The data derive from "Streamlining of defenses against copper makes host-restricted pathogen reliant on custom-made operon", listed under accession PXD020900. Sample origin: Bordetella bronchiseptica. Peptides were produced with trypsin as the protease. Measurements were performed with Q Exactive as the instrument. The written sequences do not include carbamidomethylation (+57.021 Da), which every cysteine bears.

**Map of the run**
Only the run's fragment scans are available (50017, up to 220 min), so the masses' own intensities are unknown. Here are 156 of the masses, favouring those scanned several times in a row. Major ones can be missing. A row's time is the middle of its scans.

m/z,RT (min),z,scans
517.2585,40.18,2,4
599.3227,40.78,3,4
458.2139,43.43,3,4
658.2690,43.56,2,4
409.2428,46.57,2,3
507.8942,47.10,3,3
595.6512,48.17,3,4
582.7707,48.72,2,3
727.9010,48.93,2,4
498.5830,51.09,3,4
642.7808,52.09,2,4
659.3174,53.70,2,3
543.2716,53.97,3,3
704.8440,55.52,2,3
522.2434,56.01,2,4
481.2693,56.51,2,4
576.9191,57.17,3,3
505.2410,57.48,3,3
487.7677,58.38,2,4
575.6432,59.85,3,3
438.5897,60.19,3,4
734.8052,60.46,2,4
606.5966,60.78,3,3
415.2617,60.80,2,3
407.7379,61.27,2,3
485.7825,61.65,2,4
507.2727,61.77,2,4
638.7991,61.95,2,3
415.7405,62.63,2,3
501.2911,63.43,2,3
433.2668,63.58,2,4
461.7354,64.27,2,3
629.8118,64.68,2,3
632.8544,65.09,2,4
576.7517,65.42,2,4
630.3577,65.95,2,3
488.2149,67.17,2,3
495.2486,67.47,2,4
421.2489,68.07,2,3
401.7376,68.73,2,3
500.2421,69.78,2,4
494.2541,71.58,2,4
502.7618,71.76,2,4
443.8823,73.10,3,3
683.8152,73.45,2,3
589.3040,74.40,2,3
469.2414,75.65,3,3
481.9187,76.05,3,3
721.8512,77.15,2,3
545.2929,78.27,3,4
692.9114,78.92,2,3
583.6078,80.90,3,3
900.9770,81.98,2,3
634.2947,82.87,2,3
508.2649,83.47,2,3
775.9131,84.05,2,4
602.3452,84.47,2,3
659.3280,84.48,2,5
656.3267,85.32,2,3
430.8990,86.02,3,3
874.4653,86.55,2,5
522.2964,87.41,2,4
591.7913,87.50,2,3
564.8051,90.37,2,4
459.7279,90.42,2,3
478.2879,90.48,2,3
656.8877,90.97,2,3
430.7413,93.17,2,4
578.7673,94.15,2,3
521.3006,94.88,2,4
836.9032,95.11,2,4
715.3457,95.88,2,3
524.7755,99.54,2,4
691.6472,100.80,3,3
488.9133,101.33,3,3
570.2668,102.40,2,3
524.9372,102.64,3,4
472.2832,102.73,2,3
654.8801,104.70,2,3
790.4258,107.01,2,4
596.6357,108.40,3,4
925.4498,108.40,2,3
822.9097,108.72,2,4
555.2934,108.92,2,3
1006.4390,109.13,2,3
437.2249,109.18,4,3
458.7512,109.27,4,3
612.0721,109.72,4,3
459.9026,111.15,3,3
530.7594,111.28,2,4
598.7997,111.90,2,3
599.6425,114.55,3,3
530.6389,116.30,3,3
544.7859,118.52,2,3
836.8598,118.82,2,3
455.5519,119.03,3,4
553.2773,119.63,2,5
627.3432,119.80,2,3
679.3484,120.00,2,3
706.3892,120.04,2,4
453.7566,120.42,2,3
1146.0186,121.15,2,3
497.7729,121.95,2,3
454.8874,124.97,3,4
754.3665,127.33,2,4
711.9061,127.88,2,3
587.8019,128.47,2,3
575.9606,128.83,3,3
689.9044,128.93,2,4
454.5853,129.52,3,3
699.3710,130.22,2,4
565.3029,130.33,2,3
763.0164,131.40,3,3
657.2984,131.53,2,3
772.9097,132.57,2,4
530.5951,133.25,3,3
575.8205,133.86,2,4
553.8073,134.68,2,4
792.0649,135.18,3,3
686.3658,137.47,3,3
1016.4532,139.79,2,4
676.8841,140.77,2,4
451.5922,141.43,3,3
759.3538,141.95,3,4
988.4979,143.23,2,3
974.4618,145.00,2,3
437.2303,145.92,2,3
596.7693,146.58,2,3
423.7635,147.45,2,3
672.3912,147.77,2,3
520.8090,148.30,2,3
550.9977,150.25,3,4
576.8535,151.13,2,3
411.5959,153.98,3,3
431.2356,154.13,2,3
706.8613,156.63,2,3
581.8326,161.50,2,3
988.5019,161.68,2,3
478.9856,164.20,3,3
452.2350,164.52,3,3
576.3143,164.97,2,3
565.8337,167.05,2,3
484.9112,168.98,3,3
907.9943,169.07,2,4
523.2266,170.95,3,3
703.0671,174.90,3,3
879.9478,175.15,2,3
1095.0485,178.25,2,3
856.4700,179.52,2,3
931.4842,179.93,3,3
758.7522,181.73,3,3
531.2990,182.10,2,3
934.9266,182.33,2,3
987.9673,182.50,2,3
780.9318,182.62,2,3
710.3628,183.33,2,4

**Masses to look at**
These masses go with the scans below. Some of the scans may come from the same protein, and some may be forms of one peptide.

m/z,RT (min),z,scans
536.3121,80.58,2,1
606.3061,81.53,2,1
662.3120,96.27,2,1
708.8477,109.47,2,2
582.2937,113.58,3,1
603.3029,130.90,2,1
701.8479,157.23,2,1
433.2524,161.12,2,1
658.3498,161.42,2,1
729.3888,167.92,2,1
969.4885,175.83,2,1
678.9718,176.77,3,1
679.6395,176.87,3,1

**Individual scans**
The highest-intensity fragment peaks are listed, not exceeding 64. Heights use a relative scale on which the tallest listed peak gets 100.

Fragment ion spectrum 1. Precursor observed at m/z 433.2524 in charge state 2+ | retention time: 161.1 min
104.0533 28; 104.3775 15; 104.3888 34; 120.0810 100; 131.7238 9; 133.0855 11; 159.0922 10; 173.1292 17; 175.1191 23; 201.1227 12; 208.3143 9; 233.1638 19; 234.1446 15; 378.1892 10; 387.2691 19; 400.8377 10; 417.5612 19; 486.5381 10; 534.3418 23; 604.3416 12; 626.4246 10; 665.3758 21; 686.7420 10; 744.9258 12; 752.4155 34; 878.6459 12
Peak annotations:
- y1, 175.1191
- y3, 387.2691
- y4, 534.3418
- y5, 665.3758
- y6, 752.4155
- b2, 201.1227
- a2, 173.1292
- imm M, 104.0533
- imm F, 120.0810
Sequence: LSMFVLR (0.99)
Source protein: Glycine cleavage T-protein (L490_2438, A0ABR4RHG1)

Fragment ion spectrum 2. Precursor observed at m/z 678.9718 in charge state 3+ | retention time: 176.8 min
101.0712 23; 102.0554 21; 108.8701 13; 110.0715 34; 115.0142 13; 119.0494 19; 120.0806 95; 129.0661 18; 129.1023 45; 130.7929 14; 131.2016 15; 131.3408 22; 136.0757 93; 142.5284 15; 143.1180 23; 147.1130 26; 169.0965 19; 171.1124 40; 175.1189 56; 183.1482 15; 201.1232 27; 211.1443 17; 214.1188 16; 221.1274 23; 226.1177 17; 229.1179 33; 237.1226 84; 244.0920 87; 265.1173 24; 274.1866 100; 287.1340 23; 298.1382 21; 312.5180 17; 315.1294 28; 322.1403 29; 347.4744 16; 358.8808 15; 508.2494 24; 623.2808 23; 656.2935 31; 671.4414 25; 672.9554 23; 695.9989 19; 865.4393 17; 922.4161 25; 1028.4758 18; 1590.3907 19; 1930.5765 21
Peak annotations:
- y1, 175.1189
- y2, 274.1866
- y8, 1028.4758
- y11++, 656.2935
- b2, 129.0661
- b3, 244.0920
- b4, 315.1294
- a2, 101.0712
- a4, 287.1340
- AV-CO internal, 143.1180
- PA internal, 169.0965
- AV internal, 171.1124
- imm H, 110.0715
- imm F, 120.0806
- imm Y, 136.0757
Sequence: AGDAVYFPADCHGVWDVR (0.80) or something else (0.20)
Source protein: PF05899 family protein (L490_3773, A0ABR4RIV2), if the peptide is right

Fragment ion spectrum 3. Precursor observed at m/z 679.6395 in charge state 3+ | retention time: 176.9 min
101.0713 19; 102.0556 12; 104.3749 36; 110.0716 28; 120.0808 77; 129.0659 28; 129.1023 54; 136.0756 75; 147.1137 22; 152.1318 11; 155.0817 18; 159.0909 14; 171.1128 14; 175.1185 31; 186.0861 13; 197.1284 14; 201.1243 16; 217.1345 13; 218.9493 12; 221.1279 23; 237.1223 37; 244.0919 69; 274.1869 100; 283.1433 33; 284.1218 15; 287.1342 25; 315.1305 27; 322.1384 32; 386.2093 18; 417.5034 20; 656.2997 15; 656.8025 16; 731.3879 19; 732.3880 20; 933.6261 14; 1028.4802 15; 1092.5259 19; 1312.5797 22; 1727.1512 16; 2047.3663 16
Peak annotations:
- y1, 175.1185
- y2, 274.1869
- y6, 731.3879
- y8, 1028.4802
- y11++, 656.2997
- b2, 129.0659
- b3, 244.0919
- b4, 315.1305
- a2, 101.0713
- a4, 287.1342
- AV internal, 171.1128
- PAD internal, 284.1218
- imm H, 110.0716
- imm F, 120.0808
- imm Y, 136.0756
- imm W, 159.0909
- y11++ M+1, 656.8025
- y6 M+1, 732.3880
Sequence: AGDAVYFPADCHGVWDVR as its M+2 isotope (0.90)
Source protein: PF05899 family protein (L490_3773, A0ABR4RIV2)

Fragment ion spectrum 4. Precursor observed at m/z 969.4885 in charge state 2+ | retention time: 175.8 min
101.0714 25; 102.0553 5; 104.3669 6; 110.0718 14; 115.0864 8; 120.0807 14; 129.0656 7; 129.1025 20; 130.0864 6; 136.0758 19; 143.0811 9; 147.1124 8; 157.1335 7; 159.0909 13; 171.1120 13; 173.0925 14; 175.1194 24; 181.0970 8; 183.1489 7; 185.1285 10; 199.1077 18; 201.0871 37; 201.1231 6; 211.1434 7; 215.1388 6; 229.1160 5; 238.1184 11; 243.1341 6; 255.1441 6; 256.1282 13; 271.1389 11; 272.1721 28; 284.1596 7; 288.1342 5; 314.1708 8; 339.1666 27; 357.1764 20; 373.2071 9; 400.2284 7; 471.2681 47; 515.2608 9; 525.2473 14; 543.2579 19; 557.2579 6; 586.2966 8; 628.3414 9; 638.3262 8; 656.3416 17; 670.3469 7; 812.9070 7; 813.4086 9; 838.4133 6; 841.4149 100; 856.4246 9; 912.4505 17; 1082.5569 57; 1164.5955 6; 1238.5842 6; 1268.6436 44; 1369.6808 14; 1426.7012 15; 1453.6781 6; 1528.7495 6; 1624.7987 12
Peak annotations:
- y1, 175.1194
- y2, 272.1721
- y3, 400.2284
- y4, 471.2681
- y5, 586.2966
- y8, 841.4149
- y9, 912.4505
- y11, 1082.5569
- y12, 1268.6436
- y13, 1369.6808
- y14, 1426.7012
- y16, 1624.7987
- y16++, 812.9070
- b2, 201.0871
- b3, 314.1708
- b7, 670.3469
- b8, 856.4246
- y2-NH3, 255.1441
- b8-H2O, 838.4133
- a2, 173.0925
- GA internal, 129.0656
- IG internal, 171.1120
- PT-H2O internal, 181.0970
- LP-CO internal, 183.1489
- PT internal, 199.1077
- LP internal, 211.1434
- EL-CO internal, 215.1388
- PTG-H2O internal, 238.1184
- EL internal, 243.1341
- PTG internal, 256.1282
- TW internal, 288.1342
- PTGT internal, 357.1764
- PTGTW internal, 543.2579
- PTGTWI internal, 656.3416
- imm Q, 101.0714
- imm E, 102.0553
- imm W, 159.0909
- y16++ M+1, 813.4086
Sequence: AELPTGTWIGAPSADAQPR (0.99)
Source protein: Glycine cleavage T-protein (L490_2438, A0ABR4RHG1)

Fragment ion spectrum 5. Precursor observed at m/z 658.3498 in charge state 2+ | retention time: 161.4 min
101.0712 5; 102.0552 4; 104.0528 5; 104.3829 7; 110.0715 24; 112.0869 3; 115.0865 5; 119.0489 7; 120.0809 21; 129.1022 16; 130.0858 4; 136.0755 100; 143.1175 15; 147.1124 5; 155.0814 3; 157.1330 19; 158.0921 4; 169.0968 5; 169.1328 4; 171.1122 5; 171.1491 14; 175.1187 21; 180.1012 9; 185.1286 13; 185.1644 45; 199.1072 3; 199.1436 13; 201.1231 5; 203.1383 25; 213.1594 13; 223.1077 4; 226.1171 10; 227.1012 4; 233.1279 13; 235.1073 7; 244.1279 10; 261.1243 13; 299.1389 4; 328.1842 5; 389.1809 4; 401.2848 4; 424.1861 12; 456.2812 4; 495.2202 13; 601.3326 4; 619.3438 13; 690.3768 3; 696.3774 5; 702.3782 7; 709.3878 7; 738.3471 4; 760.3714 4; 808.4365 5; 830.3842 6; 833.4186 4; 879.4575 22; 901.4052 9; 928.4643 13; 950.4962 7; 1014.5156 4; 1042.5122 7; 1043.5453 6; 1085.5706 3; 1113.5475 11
Peak annotations:
- y1, 175.1187
- y3, 401.2848
- y6, 702.3782
- b2, 169.0968
- b3, 226.1171
- y1-NH3, 158.0921
- imm R-NH3, 112.0869
- imm F, 120.0809
Sequence: APGAVFADADLLR (0.30) or something else (0.70)
Source protein: Glutamate-cysteine ligase, type2 domain protein (L490_1427, A0ABR4R952), if the peptide is right

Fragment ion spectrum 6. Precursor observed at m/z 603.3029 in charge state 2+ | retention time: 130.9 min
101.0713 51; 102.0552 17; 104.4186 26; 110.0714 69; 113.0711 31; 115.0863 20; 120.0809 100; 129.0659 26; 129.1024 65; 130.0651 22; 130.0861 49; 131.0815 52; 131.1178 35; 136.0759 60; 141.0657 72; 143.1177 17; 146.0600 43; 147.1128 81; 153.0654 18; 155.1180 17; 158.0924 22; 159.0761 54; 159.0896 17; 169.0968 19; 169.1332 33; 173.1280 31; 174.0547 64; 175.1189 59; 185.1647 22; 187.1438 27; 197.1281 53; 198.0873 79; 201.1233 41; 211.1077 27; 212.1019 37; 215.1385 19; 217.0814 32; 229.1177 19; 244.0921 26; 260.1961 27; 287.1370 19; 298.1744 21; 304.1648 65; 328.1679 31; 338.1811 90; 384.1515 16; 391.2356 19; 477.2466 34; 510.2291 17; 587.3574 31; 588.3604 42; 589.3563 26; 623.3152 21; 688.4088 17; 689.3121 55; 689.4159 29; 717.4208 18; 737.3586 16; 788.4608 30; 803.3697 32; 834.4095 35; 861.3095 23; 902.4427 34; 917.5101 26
Peak annotations: nothing assigned
Sequence: unassigned

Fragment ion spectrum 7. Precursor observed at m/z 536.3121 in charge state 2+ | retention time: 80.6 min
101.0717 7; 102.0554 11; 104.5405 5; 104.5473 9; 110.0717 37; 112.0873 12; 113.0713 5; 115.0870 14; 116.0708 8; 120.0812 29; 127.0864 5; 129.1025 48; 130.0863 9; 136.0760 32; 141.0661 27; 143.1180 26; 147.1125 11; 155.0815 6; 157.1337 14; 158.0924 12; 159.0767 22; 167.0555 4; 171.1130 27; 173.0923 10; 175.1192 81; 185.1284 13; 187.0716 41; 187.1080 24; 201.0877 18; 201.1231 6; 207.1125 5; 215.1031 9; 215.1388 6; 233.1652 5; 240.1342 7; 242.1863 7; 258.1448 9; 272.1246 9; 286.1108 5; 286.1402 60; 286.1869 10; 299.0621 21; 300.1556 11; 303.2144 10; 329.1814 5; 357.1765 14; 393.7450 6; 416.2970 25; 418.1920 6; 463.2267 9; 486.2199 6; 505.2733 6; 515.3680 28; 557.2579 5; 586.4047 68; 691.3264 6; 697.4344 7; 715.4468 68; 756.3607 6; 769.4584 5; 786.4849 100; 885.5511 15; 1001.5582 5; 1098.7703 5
Peak annotations:
- y1, 175.1192
- y2, 303.2144
- y3, 416.2970
- y4, 515.3680
- y5, 586.4047
- y6, 715.4468
- y7, 786.4849
- y7++, 393.7450
- y8, 885.5511
- b2, 187.0716
- b3, 286.1402
- b4, 357.1765
- b5, 486.2199
- b6, 557.2579
- y1-NH3, 158.0924
- y2-NH3, 286.1869
- y6-H2O, 697.4344
- y7-NH3, 769.4584
- a2, 159.0767
- a3, 258.1448
- a4, 329.1814
- VA-CO internal, 143.1180
- VA internal, 171.1130
- AE-CO internal, 173.0923
- DV-CO internal, 187.1080
- AE internal, 201.0877
- DV internal, 215.1031
- LK internal, 242.1863
- AEA internal, 272.1246
- VAE internal, 300.1556
- imm E, 102.0554
- imm R-NH3, 112.0873
Sequence: ADVAEAVLKR (0.99)
Source protein: Glycine cleavage T-protein (L490_2438, A0ABR4RHG1)

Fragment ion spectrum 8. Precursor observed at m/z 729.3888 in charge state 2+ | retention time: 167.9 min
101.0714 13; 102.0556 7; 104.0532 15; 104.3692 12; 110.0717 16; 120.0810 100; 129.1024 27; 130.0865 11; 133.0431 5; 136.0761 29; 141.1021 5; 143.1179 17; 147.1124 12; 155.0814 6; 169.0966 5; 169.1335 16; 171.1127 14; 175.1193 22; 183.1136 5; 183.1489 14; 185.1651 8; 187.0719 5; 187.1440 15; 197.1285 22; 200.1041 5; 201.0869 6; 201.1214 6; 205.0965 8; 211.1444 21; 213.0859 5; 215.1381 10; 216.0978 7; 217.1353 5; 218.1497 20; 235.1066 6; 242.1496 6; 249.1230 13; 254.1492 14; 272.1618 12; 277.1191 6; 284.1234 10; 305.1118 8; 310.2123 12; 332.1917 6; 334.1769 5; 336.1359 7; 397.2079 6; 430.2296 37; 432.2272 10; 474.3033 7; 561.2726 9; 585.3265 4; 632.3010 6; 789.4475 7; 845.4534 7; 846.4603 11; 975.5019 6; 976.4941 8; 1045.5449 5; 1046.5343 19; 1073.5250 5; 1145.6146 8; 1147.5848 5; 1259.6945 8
Peak annotations:
- y1, 147.1124
- y2, 218.1497
- y4, 430.2296
- y5, 561.2726
- y6, 632.3010
- y10, 1073.5250
- b2, 171.1127
- b3, 272.1618
- b6, 585.3265
- y1-H2O, 129.1024
- y1-NH3, 130.0865
- y2-NH3, 201.1214
- b3-H2O, 254.1492
- a2, 143.1179
- PDA internal, 284.1234
- imm Q, 101.0714
- imm E, 102.0556
- imm M, 104.0532
Sequence: AVTLEALQAMPDAK (0.99)
Source protein: tRNA pseudouridine synthase B (truB, P65853)

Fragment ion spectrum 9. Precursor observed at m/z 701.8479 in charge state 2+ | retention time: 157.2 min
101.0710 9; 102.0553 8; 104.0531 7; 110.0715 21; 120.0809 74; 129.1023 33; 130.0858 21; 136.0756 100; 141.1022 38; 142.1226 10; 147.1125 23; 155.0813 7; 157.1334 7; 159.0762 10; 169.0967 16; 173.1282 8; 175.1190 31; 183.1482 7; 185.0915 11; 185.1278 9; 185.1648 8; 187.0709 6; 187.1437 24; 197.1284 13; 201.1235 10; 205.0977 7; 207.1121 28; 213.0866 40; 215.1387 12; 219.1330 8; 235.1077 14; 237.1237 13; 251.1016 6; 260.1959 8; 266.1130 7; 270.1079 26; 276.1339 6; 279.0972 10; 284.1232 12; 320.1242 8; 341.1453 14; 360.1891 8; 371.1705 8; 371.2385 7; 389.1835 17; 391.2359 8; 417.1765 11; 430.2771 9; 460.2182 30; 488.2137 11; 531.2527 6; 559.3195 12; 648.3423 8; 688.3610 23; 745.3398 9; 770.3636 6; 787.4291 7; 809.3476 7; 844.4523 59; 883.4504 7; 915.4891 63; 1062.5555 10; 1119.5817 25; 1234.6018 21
Peak annotations:
- y1, 175.1190
- y4, 430.2771
- y5, 559.3195
- y6, 688.3610
- y7, 787.4291
- y8, 844.4523
- y9, 915.4891
- y10, 1062.5555
- y11, 1119.5817
- y12, 1234.6018
- b2, 169.0967
- b3, 284.1232
- b4, 341.1453
- b5, 488.2137
- b3-H2O, 266.1130
- a2, 141.1022
- a5, 460.2182
- PDG internal, 270.1079
- GFA internal, 276.1339
- DGF internal, 320.1242
- PDGF internal, 417.1765
- imm E, 102.0553
- imm F, 120.0809
Sequence: APDGFAGVEEAALR (0.90)
Source protein: tRNA pseudouridine synthase B (truB, P65853)

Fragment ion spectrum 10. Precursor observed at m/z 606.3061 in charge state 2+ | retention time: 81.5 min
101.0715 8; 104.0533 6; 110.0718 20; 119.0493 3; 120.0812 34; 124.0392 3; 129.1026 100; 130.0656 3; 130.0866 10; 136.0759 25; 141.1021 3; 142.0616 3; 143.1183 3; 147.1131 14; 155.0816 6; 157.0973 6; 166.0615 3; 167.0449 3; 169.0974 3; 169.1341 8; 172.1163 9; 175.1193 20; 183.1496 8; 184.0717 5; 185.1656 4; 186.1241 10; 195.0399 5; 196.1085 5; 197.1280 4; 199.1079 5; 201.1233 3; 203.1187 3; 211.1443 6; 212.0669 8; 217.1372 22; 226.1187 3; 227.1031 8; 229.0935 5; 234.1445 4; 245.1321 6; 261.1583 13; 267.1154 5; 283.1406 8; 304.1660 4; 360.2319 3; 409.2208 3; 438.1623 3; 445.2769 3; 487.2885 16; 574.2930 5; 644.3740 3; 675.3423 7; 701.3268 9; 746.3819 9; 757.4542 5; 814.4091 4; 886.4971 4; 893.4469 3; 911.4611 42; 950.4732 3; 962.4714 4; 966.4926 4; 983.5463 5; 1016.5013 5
Peak annotations:
- y1, 175.1193
- y3, 409.2208
- y5, 701.3268
- y6, 814.4091
- y7, 911.4611
- y7-H2O, 893.4469
- b3-H2O, 283.1406
- imm Y, 136.0759
Sequence: DGKPLYEYAR (0.98)
Source protein: tRNA pseudouridine synthase B (truB, P65853)
Likely co-fragmented peptide: NNPELQAAINK (2+, m/z 606.32): y1 147.1131, b2 229.0935, y2 261.1583, y4 445.2769, y6 644.3740, y7 757.4542, y8 886.4971

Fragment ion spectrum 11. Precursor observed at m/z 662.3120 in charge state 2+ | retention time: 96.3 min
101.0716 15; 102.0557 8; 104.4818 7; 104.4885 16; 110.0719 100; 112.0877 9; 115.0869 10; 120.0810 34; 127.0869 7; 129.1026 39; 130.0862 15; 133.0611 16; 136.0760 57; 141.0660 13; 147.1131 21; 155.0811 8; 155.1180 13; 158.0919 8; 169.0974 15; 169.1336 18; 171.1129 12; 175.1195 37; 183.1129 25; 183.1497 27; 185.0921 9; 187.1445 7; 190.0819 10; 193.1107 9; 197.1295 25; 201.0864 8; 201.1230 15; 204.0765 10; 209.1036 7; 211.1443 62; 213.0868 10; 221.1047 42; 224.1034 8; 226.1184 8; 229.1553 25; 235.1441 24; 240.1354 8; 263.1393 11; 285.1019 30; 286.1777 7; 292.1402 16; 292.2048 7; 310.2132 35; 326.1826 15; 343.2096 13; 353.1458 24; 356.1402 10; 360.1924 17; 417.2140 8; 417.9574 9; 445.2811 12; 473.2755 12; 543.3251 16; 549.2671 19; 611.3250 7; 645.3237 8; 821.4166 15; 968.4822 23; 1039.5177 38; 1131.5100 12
Peak annotations:
- y1, 175.1195
- y3, 343.2096
- y5, 543.3251
- y7, 821.4166
- y8, 968.4822
- y9, 1039.5177
- b2, 285.1019
- b3, 356.1402
- y1-NH3, 158.0919
- y3-NH3, 326.1826
- b2-CH4SO, 221.1047
- b3-CH4SO, 292.1402
- imm H, 110.0719
- imm R-NH3, 112.0877
- imm F, 120.0810
- imm Y, 136.0760
Sequence: M(+15.99)HAFYDSIPAR (0.99)
Source protein: Glycine cleavage T-protein (L490_2438, A0ABR4RHG1)

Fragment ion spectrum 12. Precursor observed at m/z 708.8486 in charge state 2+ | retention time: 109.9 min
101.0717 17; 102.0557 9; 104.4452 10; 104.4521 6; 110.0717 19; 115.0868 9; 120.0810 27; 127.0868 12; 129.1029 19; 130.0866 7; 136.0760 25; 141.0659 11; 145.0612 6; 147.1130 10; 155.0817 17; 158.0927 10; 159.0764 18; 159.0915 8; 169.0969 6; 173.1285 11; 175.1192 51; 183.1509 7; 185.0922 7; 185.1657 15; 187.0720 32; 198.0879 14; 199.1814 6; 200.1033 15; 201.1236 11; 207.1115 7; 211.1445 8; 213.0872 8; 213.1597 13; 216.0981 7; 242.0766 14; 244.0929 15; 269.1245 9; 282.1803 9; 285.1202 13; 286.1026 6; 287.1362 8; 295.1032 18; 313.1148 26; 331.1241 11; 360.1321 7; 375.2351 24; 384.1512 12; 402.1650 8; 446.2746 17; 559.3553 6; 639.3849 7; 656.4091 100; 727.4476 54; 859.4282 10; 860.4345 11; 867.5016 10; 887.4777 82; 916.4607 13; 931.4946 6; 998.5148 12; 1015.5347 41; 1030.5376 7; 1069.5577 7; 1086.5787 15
Peak annotations:
- y1, 175.1192
- y3, 375.2351
- y4, 446.2746
- y5, 559.3553
- y6, 656.4091
- y7, 727.4476
- y8, 887.4777
- y9, 1015.5347
- y10, 1086.5787
- b2, 187.0720
- b3, 244.0929
- b4, 331.1241
- b5, 402.1650
- y1-NH3, 158.0927
- y6-NH3, 639.3849
- y9-NH3, 998.5148
- y10-NH3, 1069.5577
- b4-H2O, 313.1148
- b5-H2O, 384.1512
- a2, 159.0764
- a3, 216.0981
- GS internal, 145.0612
- AP internal, 169.0969
- SL-CO internal, 173.1285
- PL-CO internal, 183.1509
- AQ internal, 200.1033
- SL internal, 201.1236
- PL internal, 211.1445
- SAQ-H2O internal, 269.1245
- APL internal, 282.1803
- SAQ internal, 287.1362
- AQC internal, 360.1321
- imm Q, 101.0717
Sequence: ADGSAQCAPLASLR (0.99)
Source protein: Glycine cleavage T-protein (L490_2438, A0ABR4RHG1)

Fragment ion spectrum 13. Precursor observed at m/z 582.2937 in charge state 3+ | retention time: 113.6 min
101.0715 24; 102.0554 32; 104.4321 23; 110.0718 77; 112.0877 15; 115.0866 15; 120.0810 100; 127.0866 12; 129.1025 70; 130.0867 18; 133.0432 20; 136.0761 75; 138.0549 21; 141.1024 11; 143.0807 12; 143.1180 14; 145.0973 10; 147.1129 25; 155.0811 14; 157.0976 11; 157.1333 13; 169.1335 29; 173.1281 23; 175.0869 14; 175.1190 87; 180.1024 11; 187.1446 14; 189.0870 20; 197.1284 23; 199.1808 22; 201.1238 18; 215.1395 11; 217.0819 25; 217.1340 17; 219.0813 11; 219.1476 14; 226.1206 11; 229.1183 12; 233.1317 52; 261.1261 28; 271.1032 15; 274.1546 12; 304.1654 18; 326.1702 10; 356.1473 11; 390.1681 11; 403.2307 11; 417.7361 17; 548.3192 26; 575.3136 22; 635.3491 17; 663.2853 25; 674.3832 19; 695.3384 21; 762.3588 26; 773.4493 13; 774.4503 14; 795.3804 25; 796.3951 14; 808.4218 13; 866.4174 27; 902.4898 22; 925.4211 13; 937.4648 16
Peak annotations:
- y1, 175.1190
- y4, 548.3192
- y5, 635.3491
- y6, 795.3804
- y7, 866.4174
- y8, 937.4648
- b6, 695.3384
- b7, 808.4218
- PEE internal, 356.1473
- imm E, 102.0554
- imm R-NH3, 112.0877
- imm C(cam), 133.0432
- imm Y, 136.0761
Sequence: NPKPEEIAACSPYLR (0.99)
Source protein: Type-4 uracil-DNA glycosylase (L490_3587, A0ABR4RM47)
Likely co-fragmented peptide: M(+15.99)LEVVVTAER (2+, m/z 581.81): b2 261.1261, b3 390.1681, y5 575.3136, y6 674.3832, y7 773.4493, y8 902.4898

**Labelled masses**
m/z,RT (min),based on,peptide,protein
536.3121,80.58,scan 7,ADVAEAVLKR,Glycine cleavage T-protein (A0ABR4RHG1)
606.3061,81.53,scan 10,DGKPLYEYAR,truB
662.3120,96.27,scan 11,M(+15.99)HAFYDSIPAR,Glycine cleavage T-protein (A0ABR4RHG1)
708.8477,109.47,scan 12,ADGSAQCAPLASLR,Glycine cleavage T-protein (A0ABR4RHG1)
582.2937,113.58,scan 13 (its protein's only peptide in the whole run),NPKPEEIAACSPYLR,Type-4 uracil-DNA glycosylase (A0ABR4RM47) (rests on one peptide)
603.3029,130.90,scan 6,unknown,-
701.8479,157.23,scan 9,APDGFAGVEEAALR,truB
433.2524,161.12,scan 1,LSMFVLR,Glycine cleavage T-protein (A0ABR4RHG1)
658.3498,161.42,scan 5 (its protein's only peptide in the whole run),APGAVFADADLLR (only a guess),"Glutamate-cysteine ligase, type2 domain protein (A0ABR4R952), if the peptide is right (rests on one peptide)"
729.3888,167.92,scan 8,AVTLEALQAMPDAK,truB
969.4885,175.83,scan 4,AELPTGTWIGAPSADAQPR,Glycine cleavage T-protein (A0ABR4RHG1)
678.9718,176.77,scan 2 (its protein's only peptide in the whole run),AGDAVYFPADCHGVWDVR (uncertain),"PF05899 family protein (A0ABR4RIV2), if the peptide is right (rests on one peptide)"
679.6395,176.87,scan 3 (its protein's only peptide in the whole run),AGDAVYFPADCHGVWDVR as its M+2 isotope,PF05899 family protein (A0ABR4RIV2) (rests on one peptide)

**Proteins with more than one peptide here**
- Scans 1, 4, 7, 11 and 12: 5 peptides of Glycine cleavage T-protein (L490_2438, A0ABR4RHG1). These scans cover residues 1-25, 91-107 and 148-166 of its 338 residues.
- Scans 8, 9 and 10: 3 peptides of tRNA pseudouridine synthase B (truB, P65853). These scans cover residues 97-110, 133-142 and 214-227 of its 244 residues.